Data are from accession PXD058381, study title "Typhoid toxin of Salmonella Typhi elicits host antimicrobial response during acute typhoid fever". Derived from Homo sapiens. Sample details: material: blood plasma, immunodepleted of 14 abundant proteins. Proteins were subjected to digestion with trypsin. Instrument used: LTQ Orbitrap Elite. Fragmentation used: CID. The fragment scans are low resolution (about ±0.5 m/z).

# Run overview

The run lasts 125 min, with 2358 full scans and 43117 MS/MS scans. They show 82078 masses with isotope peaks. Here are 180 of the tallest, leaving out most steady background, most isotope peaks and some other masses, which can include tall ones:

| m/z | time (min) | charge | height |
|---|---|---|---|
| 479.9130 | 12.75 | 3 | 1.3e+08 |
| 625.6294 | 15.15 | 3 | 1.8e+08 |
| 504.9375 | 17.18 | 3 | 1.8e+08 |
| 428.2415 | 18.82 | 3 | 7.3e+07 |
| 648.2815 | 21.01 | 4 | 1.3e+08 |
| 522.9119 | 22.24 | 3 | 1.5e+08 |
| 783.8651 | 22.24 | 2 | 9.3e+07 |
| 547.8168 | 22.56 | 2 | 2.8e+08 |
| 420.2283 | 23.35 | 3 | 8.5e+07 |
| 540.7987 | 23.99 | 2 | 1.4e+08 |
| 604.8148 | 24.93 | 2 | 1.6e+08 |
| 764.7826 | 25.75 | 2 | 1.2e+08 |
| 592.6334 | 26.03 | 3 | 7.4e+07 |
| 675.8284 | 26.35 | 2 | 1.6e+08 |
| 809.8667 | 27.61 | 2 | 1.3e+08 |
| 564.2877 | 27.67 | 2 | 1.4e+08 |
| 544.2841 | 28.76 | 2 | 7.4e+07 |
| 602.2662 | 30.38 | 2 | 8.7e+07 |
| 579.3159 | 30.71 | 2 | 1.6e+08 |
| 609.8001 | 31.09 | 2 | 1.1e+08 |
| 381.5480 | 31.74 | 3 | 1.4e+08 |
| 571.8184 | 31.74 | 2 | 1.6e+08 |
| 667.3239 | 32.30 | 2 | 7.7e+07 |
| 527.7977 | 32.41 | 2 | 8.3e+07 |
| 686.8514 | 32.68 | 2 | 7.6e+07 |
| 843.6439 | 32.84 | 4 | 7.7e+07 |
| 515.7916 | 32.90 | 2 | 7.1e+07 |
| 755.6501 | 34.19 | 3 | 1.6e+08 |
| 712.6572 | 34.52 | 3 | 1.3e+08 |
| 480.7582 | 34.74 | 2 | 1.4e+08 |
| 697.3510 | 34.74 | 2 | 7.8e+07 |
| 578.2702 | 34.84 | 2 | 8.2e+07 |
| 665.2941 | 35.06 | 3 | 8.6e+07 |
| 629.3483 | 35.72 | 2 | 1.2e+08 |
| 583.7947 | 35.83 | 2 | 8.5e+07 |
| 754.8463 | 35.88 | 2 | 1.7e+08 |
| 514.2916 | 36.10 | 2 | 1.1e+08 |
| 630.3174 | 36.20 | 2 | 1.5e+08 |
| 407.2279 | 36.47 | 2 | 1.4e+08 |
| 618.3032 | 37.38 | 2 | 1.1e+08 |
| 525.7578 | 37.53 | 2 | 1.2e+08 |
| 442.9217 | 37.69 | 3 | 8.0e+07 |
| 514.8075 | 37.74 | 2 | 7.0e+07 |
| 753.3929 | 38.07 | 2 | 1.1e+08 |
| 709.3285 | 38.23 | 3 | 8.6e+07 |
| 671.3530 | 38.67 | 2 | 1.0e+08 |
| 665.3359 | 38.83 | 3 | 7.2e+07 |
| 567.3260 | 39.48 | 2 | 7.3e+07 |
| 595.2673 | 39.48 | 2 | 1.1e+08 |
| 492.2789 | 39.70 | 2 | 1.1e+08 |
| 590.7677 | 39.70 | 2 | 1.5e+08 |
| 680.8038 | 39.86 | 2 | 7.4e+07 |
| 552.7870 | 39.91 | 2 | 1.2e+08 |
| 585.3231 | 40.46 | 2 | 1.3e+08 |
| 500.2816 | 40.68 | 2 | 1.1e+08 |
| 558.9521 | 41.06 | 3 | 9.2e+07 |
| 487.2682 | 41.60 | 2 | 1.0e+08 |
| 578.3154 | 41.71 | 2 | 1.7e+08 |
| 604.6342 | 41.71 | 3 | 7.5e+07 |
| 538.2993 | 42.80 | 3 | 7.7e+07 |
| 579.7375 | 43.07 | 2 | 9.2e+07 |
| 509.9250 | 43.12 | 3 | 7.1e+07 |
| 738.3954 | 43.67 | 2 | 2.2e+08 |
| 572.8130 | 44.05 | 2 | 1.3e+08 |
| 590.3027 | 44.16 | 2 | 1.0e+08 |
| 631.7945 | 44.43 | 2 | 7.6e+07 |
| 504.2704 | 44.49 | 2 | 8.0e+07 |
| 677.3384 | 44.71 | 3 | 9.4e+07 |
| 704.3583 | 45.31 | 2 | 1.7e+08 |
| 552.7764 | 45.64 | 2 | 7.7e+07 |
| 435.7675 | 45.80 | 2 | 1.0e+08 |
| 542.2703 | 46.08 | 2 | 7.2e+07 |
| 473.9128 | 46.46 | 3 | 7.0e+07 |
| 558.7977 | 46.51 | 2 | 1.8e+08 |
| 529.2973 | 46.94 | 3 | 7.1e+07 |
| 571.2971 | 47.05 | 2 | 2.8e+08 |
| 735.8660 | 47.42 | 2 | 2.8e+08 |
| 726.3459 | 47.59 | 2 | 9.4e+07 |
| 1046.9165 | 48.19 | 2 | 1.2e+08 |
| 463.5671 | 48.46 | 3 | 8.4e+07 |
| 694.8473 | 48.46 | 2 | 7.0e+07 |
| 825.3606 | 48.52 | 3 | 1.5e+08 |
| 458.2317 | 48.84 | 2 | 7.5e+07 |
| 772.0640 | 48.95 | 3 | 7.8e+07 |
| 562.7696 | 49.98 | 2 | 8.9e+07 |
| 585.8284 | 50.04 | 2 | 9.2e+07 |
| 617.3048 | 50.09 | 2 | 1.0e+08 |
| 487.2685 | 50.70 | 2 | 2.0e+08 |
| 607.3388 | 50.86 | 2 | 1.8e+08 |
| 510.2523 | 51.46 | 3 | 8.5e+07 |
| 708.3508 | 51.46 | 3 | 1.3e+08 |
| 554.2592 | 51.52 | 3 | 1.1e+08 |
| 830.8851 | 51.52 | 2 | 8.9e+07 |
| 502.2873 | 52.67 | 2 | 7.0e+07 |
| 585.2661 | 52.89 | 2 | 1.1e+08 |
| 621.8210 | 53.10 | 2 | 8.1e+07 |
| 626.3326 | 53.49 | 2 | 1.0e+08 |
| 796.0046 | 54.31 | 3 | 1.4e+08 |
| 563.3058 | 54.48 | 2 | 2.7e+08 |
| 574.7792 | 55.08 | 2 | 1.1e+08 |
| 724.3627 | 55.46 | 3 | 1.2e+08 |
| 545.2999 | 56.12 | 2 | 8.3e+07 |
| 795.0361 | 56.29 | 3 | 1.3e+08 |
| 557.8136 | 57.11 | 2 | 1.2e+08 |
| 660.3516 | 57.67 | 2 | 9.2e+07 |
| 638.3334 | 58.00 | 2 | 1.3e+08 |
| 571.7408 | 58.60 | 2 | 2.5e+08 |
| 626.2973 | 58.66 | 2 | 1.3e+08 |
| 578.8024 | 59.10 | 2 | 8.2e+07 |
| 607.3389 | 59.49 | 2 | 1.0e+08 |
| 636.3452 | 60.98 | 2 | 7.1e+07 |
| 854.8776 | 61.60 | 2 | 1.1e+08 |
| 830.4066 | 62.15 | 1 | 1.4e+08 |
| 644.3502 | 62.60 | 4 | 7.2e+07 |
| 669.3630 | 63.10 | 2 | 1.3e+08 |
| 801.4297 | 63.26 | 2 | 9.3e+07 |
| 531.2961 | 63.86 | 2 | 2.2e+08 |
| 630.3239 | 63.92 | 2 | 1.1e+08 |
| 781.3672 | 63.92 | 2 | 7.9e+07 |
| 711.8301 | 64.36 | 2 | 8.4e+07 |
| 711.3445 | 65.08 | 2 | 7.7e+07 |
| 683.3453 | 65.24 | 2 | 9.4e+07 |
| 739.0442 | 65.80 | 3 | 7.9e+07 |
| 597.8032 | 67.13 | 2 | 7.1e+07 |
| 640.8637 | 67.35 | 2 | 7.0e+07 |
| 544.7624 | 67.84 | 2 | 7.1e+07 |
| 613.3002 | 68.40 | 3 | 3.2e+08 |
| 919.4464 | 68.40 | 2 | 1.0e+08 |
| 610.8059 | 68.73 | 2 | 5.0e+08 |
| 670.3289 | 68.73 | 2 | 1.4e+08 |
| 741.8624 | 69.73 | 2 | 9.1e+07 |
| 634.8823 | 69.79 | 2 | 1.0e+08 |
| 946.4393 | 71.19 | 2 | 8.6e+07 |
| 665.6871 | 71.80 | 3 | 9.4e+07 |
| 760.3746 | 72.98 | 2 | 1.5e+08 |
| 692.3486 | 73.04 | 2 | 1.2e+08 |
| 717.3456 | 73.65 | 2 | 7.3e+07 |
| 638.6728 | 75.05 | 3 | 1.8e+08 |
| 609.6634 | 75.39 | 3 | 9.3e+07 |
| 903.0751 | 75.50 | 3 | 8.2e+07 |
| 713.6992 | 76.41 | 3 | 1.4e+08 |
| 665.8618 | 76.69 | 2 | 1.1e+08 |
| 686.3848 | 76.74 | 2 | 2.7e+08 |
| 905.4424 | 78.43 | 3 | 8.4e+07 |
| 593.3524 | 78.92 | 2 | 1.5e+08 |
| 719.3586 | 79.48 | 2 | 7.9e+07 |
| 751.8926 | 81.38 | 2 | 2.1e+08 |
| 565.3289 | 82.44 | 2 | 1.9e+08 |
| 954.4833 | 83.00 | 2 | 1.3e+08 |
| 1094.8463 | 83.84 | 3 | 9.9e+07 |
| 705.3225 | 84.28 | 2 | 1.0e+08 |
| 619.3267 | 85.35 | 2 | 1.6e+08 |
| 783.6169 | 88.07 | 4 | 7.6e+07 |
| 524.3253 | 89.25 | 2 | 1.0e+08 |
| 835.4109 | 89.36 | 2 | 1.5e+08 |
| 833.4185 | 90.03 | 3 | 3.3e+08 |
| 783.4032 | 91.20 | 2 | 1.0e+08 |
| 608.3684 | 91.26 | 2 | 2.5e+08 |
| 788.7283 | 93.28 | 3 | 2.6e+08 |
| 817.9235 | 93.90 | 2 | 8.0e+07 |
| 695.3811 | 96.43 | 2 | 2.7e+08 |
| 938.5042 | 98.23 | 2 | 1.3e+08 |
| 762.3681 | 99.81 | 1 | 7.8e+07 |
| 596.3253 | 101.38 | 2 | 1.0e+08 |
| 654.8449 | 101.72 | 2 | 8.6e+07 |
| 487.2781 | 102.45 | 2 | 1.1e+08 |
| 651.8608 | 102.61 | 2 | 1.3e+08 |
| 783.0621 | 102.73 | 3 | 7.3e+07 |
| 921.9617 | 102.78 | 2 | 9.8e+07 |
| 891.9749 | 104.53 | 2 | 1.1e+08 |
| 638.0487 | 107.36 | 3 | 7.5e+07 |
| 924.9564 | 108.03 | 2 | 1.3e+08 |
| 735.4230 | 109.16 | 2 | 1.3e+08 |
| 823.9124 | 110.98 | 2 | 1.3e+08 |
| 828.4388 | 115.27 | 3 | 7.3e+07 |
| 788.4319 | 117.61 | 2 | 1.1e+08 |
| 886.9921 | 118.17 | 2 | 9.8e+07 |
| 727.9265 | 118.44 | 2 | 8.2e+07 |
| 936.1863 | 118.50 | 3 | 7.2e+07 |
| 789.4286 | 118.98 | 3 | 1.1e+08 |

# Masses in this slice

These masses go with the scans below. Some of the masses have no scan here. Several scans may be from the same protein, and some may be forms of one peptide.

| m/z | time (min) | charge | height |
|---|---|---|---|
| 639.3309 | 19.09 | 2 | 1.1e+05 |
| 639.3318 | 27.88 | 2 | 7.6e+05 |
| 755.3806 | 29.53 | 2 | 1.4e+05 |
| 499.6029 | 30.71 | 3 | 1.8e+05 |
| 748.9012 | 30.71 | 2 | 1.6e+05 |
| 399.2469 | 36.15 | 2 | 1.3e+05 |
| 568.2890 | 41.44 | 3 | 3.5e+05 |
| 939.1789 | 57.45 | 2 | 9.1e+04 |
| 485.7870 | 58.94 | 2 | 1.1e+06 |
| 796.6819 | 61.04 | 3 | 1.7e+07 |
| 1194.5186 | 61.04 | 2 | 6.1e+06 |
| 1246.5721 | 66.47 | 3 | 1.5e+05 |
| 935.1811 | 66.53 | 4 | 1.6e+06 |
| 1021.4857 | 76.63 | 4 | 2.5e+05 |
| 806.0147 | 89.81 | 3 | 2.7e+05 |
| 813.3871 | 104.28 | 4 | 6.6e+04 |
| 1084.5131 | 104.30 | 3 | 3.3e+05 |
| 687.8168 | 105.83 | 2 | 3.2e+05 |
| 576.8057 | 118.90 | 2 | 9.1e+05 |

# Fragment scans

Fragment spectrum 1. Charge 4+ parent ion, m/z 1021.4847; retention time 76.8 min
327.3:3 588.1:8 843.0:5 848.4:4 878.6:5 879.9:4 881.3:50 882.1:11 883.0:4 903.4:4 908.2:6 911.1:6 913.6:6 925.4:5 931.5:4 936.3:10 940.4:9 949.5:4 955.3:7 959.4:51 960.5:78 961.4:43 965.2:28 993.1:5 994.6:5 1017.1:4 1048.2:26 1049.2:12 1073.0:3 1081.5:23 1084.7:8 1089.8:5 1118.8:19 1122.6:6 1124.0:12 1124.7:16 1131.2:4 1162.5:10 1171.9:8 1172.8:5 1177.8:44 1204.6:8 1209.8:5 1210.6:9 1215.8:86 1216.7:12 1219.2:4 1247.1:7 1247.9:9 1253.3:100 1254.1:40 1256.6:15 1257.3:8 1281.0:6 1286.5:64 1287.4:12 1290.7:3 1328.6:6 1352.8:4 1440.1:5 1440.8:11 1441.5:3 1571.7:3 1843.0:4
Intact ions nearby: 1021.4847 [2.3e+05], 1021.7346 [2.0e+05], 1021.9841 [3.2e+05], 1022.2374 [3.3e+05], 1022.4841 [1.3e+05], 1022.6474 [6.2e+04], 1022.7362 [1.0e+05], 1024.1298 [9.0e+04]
Proposed peptide: NLVINC(cam)EVFDPQEHENIN(deam)GVPPHLGHPFHWGGHER
Match confidence: 75%
Could also be: NLVINC(cam)EVFDPQEHEN(deam)INGVPPHLGHPFHWGGHER - 5%; something unlisted - 20%
Too few site-determining ions to place the modification firmly.
From: Histidine-rich glycoprotein (HRG, P04196)
Marked peaks under the best match:
1253.3	y32+++
960.5	y25+++
959.4	y17++
881.3	y15++
1048.2	y27+++
1124.0	y29+++
1162.5	b20++
936.3	b25-H2O+++
1210.6	b21++
1204.6	b10
1122.6	y9
925.4	b8-NH3
1440.1	y25++
878.6	y7
848.4	b14++
327.3	b3
1073.0	y19++

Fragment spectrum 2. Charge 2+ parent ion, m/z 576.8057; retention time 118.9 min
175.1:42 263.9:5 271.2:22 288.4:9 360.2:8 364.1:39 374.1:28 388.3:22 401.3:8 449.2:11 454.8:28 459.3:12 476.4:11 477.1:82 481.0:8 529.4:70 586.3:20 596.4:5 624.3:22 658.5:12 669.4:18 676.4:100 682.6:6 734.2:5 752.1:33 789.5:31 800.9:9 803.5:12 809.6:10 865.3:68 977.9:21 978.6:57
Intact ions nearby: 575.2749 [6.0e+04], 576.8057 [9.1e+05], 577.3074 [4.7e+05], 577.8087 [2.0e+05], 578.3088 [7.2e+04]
Proposed peptide: (fo)-DGYLFQLLR
Match confidence: 90%
Could also be: none found
From: Histidine-rich glycoprotein (HRG, P04196)
Marked peaks:
676.4	y5
477.1	b4 or y7++
529.4	y4
865.3	b7
978.6	b8
175.1	y1
364.1	b3
752.1	b6
789.5	y6
624.3	b5
271.2	y2-NH3
459.3	b4-H2O
658.5	y5-H2O
449.2	a4
288.4	y2
401.3	y3
596.4	a5
734.2	b6-H2O

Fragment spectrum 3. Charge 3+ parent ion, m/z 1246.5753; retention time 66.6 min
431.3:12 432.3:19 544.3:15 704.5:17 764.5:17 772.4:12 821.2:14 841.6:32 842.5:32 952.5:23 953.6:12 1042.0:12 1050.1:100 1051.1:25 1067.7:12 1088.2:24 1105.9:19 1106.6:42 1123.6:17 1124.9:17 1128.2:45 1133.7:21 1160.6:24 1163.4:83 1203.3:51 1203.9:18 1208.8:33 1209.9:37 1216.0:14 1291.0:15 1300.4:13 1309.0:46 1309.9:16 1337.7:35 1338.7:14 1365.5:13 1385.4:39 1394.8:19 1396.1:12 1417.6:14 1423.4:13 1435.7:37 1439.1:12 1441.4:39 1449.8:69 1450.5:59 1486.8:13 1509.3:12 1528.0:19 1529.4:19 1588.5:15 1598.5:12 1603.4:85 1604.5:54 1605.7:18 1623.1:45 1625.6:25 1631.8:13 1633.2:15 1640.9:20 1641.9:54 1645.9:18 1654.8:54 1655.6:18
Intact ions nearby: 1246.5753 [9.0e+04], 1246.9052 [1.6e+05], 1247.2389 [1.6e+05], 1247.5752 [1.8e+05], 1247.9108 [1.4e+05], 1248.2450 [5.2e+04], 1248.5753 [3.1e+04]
Proposed peptide: DHSHGPPLPQGPPPLLPMSC(cam)SSC(cam)QHATFGTN(deam)GAQR
Match confidence: 65%
Could also be: something unlisted - 35%
From: Histidine-rich glycoprotein (HRG, P04196), if the peptide is right
Marked peaks:
841.6	b8
1088.2	y31+++
1160.6	y11
952.5	y9
1133.7	y32+++
1640.9	b16
1528.0	b15
704.5	y7
1123.6	b11
764.5	b15++ or b22+++
821.2	b16++
431.3	y4
953.6	y9 M+1

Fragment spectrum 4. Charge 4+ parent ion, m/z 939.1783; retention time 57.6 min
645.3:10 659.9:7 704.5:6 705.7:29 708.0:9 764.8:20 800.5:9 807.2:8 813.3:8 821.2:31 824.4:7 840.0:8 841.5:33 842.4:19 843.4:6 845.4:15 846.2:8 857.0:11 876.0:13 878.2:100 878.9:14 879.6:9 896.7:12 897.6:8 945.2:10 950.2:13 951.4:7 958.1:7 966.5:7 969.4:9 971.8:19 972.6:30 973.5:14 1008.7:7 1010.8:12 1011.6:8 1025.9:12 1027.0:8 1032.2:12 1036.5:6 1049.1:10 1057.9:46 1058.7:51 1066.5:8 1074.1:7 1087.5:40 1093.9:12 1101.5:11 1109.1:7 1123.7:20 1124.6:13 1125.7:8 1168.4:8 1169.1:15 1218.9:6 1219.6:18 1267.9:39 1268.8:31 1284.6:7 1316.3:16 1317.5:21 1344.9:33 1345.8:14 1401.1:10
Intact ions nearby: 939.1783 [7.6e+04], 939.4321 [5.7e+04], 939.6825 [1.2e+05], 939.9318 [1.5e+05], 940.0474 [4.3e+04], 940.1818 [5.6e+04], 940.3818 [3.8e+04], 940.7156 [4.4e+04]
Proposed peptide: DHSHGPPLPQGPPPLLPM(ox)SC(cam)SSC(cam)QHATFGTN(deam)GAQR
Match confidence: 75%
Could also be: DHSHGPPLPQGPPPLLPM(ox)SC(cam)SSC(cam)QHATFGTNGAQ(deam)R - 5%; DHSHGPPLPQGPPPLLPM(ox)SC(cam)SSC(cam)Q(deam)HATFGTNGAQR - 5%; something unlisted - 15%
Too few site-determining ions to place the modification firmly.
From: Histidine-rich glycoprotein (HRG, P04196)
Marked peaks under the best match:
878.2	y24+++
1057.9	y19++ or b20-H2O++
1267.9	y23++
1344.9	y25++
841.5	b8
821.2	b16++
705.7	y19+++ or b20-H2O+++
764.8	b15++
1123.7	b11
842.4	b8 M+1
1316.3	y24++
1124.6	b11 M+1
708.0	b14++
813.3	y22+++ or a8
704.5	y7

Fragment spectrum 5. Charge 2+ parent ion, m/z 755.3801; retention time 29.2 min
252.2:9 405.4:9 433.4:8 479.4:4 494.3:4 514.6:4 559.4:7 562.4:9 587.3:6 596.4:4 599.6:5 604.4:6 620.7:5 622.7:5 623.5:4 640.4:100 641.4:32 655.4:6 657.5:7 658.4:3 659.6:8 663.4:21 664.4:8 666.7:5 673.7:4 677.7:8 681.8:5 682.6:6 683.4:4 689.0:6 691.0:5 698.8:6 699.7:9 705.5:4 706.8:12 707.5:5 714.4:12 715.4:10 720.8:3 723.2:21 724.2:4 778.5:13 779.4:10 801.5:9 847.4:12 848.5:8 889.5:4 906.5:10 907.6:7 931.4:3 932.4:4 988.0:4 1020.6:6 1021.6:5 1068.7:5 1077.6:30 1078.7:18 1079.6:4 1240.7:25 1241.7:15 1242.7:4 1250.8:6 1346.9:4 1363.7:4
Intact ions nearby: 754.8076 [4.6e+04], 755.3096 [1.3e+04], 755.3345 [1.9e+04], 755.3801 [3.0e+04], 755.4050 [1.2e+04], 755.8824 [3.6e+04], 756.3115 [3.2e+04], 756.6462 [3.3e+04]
Proposed peptide: RIYGNQDTSSQLK
Match confidence: 90%
Could also be: none found
From: Inter-alpha-trypsin inhibitor heavy chain H2 (ITIH2, P19823)
Marked peaks:
1077.6	y10
1240.7	y11
663.4	y6
1078.7	y10 M+1
1241.7	y11 M+1
778.5	y7
714.4	b6-H2O
847.4	b7
906.5	y8
562.4	y5
405.4	a3
252.2	b2-H2O
664.4	y6 M+1
848.5	b7 M+1
433.4	b3
907.6	y8 M+1
1020.6	y9
604.4	b5
587.3	b5-NH3
1250.8	b11
1021.6	y9 M+1
889.5	y8-NH3
1363.7	b12
931.4	b8-NH3

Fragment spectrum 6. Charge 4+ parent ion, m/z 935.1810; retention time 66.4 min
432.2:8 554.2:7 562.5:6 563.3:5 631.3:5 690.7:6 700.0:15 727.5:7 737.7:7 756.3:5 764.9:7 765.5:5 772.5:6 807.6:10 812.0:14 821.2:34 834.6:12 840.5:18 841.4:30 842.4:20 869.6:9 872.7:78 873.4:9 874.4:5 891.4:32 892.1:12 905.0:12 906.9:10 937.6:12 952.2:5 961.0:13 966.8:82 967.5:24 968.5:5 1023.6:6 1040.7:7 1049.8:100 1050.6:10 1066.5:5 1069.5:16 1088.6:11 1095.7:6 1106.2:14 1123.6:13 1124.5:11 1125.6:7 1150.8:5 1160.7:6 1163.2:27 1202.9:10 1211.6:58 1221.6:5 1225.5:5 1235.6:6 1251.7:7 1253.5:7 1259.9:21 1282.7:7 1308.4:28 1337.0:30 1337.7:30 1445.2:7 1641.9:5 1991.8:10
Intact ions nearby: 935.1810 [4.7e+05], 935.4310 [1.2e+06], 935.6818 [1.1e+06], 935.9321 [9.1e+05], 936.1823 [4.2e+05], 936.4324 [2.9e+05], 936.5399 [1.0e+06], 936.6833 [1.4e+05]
Proposed peptide: DHSHGPPLPQGPPPLLPMSC(cam)SSC(cam)QHATFGTN(deam)GAQR
Match confidence: 65%
Could also be: DHSHGPPLPQGPPPLLPMSC(cam)SSC(cam)QHATFGTNGAQ(deam)R - 25%
Too few site-determining ions to place the modification firmly.
From: Histidine-rich glycoprotein (HRG, P04196)
Marked peaks under the best match:
1049.8	y19++ or b20-H2O++
966.8	y27+++
872.7	y24+++
821.2	b16++
891.4	y25+++
1337.0	y25++
841.4	b8
1308.4	y24++
1259.9	y23++
842.4	b8 M+1
840.5	y23+++
700.0	y19+++ or b20-H2O+++
1106.2	y20++
812.0	y15++ or b16-H2O++
1123.6	b11
892.1	y16++
1124.5	b11 M+1
869.6	b17++
737.7	y20+++
1023.6	y10
562.5	b11++
1160.7	y11
1066.5	b10
1225.5	b23++
631.3	b6

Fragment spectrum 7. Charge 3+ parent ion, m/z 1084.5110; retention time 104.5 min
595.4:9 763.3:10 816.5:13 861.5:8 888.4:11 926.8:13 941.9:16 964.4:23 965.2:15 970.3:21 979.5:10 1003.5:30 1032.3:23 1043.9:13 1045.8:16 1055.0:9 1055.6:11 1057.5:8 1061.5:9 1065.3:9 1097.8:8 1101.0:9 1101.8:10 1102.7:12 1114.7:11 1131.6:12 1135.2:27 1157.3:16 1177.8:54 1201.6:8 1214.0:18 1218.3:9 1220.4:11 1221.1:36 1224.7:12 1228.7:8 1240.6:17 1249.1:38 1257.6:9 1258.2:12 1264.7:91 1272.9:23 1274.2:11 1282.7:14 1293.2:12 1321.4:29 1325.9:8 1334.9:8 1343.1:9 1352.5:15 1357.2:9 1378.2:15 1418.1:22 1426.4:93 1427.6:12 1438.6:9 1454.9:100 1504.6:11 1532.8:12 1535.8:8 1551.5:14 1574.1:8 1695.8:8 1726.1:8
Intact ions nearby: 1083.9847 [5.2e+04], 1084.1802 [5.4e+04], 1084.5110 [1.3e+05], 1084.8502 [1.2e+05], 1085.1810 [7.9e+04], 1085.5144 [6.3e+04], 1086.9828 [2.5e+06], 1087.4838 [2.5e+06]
Proposed peptide: GVSVGPILSSSASDIFC(cam)DNENGPNFLFHNR at M+1
Match confidence: 35%
Could also be: GVSVGPILSSSASDIFC(cam)DNENGPNFLFHN(deam)R - 15%; GVSVGPILSSSASDIFC(cam)DNEN(deam)GPNFLFHNR - 15%; GVSVGPILSSSASDIFC(cam)DNENGPN(deam)FLFHNR - 15%; something unlisted - 20%
From: Cartilage acidic protein 1 (CRTAC1, Q9NQ79)
Marked peaks under the best match:
1454.9	y26++
1426.4	y25++
1264.7	y22++
1177.8	y20++
1221.1	y21++
1003.5	y27+++
1321.4	y23++
1032.3	y28+++
970.3	y26+++
816.5	y6-NH3
1055.6	b12
1504.6	y27++
1274.2	b25-H2O++
1101.8	y9
1257.6	b14
1055.0	y17++
1065.3	y29+++

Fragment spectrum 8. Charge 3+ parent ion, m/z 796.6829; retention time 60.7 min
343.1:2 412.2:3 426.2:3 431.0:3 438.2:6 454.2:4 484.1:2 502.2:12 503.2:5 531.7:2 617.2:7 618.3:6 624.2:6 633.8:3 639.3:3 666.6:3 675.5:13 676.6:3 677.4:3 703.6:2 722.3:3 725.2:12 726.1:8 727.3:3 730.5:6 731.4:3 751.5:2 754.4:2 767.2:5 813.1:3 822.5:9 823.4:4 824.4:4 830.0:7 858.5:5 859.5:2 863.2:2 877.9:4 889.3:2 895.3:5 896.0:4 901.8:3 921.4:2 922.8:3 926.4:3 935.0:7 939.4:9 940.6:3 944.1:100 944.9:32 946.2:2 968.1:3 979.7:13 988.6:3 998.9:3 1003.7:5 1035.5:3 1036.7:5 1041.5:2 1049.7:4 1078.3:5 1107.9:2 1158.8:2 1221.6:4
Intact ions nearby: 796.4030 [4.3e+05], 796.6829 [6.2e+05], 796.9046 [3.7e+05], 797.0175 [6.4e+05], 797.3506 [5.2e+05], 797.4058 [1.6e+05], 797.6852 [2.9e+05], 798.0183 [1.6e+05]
Proposed peptide: MLADAPPQDPSC(cam)C(cam)SGALYYGSK
Match confidence: 90%
Could also be: none found
From: Inter-alpha-trypsin inhibitor heavy chain H2 (ITIH2, P19823)
Marked peaks:
944.1	y17++
979.7	y18++
502.2	b5
725.2	y13++
939.4	b9
617.2	y5
730.5	y6
503.2	b5 M+1
858.5	y8
824.4	b8
454.2	y4
940.6	b9 M+1
731.4	y6 M+1
921.4	b9-H2O
859.5	y8 M+1

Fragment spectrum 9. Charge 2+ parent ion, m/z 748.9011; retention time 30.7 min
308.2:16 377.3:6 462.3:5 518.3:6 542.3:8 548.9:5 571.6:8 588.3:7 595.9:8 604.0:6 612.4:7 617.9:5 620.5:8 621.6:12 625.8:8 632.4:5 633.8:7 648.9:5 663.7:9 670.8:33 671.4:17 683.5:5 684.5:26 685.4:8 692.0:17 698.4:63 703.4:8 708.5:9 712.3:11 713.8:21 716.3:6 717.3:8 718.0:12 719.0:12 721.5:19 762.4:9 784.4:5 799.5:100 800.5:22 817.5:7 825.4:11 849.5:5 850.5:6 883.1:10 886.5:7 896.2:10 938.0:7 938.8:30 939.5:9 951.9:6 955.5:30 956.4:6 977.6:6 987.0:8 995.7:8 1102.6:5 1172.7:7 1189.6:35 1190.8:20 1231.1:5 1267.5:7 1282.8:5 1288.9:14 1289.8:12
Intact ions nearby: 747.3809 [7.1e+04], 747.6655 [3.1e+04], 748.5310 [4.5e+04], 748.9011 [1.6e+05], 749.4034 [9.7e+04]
Proposed peptide: AHVSFK(fo)PTVAQQR
Match confidence: 90%
Could also be: none found
From: Inter-alpha-trypsin inhibitor heavy chain H2 (ITIH2, P19823)
Marked peaks:
799.5	y7
698.4	b6
1189.6	y10
955.5	y8
684.5	y6-H2O
800.5	y7 M+1
1190.8	y10 M+1
308.2	b3
1288.9	y11
1289.8	y11 M+1
542.3	b5
1172.7	y10-NH3
977.6	b9-H2O
956.4	y8 M+1
377.3	b4-H2O
1102.6	y9

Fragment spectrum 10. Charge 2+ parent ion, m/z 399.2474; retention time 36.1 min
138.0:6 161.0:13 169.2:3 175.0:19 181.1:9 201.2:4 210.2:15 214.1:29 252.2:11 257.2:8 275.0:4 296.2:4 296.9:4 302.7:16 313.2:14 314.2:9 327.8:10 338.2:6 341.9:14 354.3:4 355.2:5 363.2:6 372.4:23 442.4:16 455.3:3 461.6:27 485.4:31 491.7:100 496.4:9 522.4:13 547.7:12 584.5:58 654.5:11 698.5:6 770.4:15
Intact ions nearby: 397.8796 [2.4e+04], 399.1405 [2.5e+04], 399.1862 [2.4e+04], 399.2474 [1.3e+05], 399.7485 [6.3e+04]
Proposed peptide: VNVLPGAK
Match confidence: 99%
Could also be: none found
From: Inter-alpha-trypsin inhibitor heavy chain H2 (ITIH2, P19823)
Marked peaks:
584.5	y6
485.4	y5
214.1	b2
372.4	y4
313.2	b3
257.2	y3-H2O
698.5	y7
355.2	y4-NH3
201.2	y2-NH3
296.2	b3-NH3
354.3	y4-H2O
275.0	y3

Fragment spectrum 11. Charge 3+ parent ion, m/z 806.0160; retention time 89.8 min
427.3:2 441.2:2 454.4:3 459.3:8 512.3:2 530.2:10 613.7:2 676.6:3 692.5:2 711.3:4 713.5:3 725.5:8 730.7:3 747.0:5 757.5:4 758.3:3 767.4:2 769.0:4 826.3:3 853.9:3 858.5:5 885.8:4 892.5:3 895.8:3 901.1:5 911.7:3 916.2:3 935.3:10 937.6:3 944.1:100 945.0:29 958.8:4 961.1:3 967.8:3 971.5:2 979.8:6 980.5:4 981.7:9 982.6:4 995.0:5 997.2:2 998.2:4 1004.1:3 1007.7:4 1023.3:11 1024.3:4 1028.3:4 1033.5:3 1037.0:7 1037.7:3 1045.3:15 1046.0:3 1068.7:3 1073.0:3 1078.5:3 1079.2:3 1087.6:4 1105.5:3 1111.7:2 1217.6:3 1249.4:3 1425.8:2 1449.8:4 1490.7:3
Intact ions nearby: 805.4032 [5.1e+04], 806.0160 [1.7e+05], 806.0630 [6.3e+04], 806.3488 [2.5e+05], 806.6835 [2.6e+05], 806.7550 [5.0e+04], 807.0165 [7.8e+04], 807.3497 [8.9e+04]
Against scan 8, the neutral mass is about 28.00 Da heavier. Shared peaks include that scan's y4, y8, y13++ and y17++. Moved by the same mass: that scan's b5 to 530.2.
Proposed peptide: (fo)-MLADAPPQDPSC(cam)C(cam)SGALYYGSK
Match confidence: 80%
Could also be: something unlisted - 20%
From: Inter-alpha-trypsin inhibitor heavy chain H2 (ITIH2, P19823), if the peptide is right
Marked peaks:
944.1	y17++
935.3	y17-H2O++
530.2	b5
981.7	b18++
459.3	b4
725.5	y13++
858.5	y8
1449.8	y13
1087.6	y10-H2O
713.5	y6-NH3
454.4	y4
1105.5	y10
441.2	b4-H2O
512.3	b5-H2O

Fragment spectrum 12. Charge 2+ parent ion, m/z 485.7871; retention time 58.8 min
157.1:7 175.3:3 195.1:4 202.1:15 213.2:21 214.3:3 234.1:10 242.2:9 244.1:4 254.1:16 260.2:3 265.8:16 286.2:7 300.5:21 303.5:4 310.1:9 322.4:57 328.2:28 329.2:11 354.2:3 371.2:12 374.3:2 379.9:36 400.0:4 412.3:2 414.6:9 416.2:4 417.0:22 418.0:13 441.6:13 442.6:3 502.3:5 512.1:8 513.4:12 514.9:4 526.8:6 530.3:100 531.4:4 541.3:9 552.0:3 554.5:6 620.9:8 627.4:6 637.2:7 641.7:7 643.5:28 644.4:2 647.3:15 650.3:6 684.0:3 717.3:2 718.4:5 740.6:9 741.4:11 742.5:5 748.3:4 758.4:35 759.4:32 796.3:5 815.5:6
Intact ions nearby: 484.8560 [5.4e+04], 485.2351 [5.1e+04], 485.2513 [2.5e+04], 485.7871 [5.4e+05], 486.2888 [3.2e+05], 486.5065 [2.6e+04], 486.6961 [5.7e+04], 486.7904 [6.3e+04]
Proposed peptide: (fo)-ALDLINKR
Match confidence: 85%
Could also be: something unlisted - 15%
From: Histidine-rich glycoprotein (HRG, P04196)
Marked peaks:
530.3	y4
322.4	y5++
379.9	y6++
758.4	y6
643.5	y5
328.2	b3
417.0	y3
213.2	b2
265.8	y4++
513.4	y4-NH3
741.4	y6-NH3
310.1	b3-H2O
286.2	y2-NH3
157.1	y1-H2O
650.3	b6-H2O
742.5	y6-NH3 M+1
195.1	b2-H2O
531.4	y4 M+1
644.4	y5 M+1

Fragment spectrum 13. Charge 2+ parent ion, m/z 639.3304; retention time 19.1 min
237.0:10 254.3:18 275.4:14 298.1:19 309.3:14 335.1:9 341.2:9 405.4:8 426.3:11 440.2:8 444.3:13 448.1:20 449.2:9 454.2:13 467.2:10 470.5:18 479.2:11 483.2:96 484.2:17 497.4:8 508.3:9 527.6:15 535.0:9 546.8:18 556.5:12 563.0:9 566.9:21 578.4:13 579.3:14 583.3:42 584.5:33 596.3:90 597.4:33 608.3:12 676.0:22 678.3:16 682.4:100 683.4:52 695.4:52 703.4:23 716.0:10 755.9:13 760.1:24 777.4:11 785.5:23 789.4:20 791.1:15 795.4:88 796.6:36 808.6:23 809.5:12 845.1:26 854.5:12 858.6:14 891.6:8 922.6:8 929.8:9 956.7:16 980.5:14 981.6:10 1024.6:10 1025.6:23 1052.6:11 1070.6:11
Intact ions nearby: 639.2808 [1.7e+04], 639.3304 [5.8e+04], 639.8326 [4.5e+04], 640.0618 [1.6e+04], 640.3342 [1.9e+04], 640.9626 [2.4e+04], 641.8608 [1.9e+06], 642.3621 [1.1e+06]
Proposed peptide: RPSEIVIGQC(triox)K
Match confidence: 90%
Could also be: none found
From: Histidine-rich glycoprotein (HRG, P04196)
Marked peaks:
682.4	b6
483.2	y4
596.3	y5
795.4	b7
683.4	b6 M+1
695.4	y6
583.3	b5
796.6	b7 M+1
597.4	y5 M+1
808.6	y7
298.1	y2
254.3	b2
484.2	y4 M+1
579.3	y5-NH3
980.5	b9
809.5	y7 M+1
426.3	y3
981.6	b9 M+1
1024.6	y9
341.2	b3

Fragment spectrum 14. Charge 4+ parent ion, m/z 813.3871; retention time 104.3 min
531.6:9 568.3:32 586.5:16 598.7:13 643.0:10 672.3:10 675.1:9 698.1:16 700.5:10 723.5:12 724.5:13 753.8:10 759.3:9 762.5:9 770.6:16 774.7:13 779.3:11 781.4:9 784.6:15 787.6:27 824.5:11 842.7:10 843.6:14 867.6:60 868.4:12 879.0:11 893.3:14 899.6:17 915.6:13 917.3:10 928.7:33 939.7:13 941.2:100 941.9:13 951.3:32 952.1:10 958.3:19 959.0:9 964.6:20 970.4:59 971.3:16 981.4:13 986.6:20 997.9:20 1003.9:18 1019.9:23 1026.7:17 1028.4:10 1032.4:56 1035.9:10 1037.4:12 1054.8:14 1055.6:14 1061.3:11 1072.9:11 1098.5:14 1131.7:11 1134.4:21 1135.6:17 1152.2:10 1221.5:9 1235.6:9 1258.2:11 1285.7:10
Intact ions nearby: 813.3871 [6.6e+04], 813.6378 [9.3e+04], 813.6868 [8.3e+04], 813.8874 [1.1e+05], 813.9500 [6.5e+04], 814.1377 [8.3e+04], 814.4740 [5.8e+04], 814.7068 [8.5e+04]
Proposed peptide: GVSVGPILSSSASDIFC(cam)DNENGPNFLFHNR
Match confidence: 90%
Could also be: none found
From: Cartilage acidic protein 1 (CRTAC1, Q9NQ79)
Marked peaks:
941.2	y15++
867.6	y14++
970.4	y26+++
1032.4	y28+++
951.3	y25+++
1055.6	b12
1098.5	y18++
723.5	b8
759.3	b16++

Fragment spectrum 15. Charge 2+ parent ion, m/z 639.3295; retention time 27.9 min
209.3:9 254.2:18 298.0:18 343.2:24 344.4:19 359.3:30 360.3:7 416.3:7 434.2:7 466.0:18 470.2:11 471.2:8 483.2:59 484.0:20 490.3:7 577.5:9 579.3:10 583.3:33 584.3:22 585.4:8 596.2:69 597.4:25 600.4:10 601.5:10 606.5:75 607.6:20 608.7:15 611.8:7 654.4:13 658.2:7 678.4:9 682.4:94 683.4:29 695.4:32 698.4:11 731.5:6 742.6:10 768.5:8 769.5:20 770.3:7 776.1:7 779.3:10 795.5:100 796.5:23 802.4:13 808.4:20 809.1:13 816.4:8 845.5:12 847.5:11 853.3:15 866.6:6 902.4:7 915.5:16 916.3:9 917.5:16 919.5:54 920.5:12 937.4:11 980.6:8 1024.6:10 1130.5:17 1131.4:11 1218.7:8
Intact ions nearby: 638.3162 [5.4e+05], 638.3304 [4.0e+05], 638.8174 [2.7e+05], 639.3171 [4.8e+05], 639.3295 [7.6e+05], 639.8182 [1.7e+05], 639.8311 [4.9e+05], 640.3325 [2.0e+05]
Same precursor as scan 13, but 9 min later. Shared peaks include that scan's b7, b9, y2, y4, y5, y6, y7 and y9.
Proposed peptide: RPSEIVIGQC(triox)K
Match confidence: 90%
Could also be: none found
From: Histidine-rich glycoprotein (HRG, P04196)
Marked peaks:
795.5	b7
682.4	b6
596.2	y5
483.2	y4
583.3	b5
695.4	y6
683.4	b6 M+1
597.4	y5 M+1
796.5	b7 M+1
808.4	y7
484.0	y4 M+1
254.2	b2
298.0	y2
654.4	a6
937.4	y8
470.2	b4
579.3	y5-NH3
1024.6	y9
980.6	b9

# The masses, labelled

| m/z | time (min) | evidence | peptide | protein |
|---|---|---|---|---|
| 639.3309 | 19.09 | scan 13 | RPSEIVIGQC(triox)K | HRG |
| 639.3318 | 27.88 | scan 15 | RPSEIVIGQC(triox)K | HRG |
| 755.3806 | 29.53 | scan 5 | RIYGNQDTSSQLK | ITIH2 |
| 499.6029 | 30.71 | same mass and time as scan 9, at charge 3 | AHVSFK(fo)PTVAQQR | ITIH2 |
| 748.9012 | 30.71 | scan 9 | AHVSFK(fo)PTVAQQR | ITIH2 |
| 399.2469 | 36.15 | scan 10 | VNVLPGAK | ITIH2 |
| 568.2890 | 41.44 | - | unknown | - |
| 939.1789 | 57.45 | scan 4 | DHSHGPPLPQGPPPLLPM(ox)SC(cam)SSC(cam)QHATFGTN(deam)GAQR (site uncertain) | HRG |
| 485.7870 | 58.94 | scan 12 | (fo)-ALDLINKR | HRG |
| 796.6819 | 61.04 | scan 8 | MLADAPPQDPSC(cam)C(cam)SGALYYGSK | ITIH2 |
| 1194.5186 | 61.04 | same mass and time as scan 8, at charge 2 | MLADAPPQDPSC(cam)C(cam)SGALYYGSK | ITIH2 |
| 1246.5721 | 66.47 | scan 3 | DHSHGPPLPQGPPPLLPMSC(cam)SSC(cam)QHATFGTN(deam)GAQR (uncertain) | HRG, if the peptide is right |
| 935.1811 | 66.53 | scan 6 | DHSHGPPLPQGPPPLLPMSC(cam)SSC(cam)QHATFGTN(deam)GAQR (site uncertain) | HRG |
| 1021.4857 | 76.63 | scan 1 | NLVINC(cam)EVFDPQEHENIN(deam)GVPPHLGHPFHWGGHER (site uncertain) | HRG |
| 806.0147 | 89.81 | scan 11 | (fo)-MLADAPPQDPSC(cam)C(cam)SGALYYGSK (uncertain) | ITIH2, if the peptide is right |
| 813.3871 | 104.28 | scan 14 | GVSVGPILSSSASDIFC(cam)DNENGPNFLFHNR | CRTAC1 |
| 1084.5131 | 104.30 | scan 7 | GVSVGPILSSSASDIFC(cam)DNENGPNFLFHNR at M+1 (modification uncertain) | CRTAC1 |
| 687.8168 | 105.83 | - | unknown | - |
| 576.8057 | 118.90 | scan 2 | (fo)-DGYLFQLLR | HRG |

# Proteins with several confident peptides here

- Scans 1, 2, 4, 6, 12, 13 and 15: 5 peptides of Histidine-rich glycoprotein (HRG, P04196). These scans cover residues 34-41, 44-52, 96-106, 236-270 and 305-339 of its 525 residues. Scan 3 may belong here too.
- Scans 5, 8, 9 and 10: 4 peptides of Inter-alpha-trypsin inhibitor heavy chain H2 (ITIH2, P19823). These scans cover residues 169-176, 247-259, 475-487 and 639-660 of its 946 residues. Scan 11 may belong here too.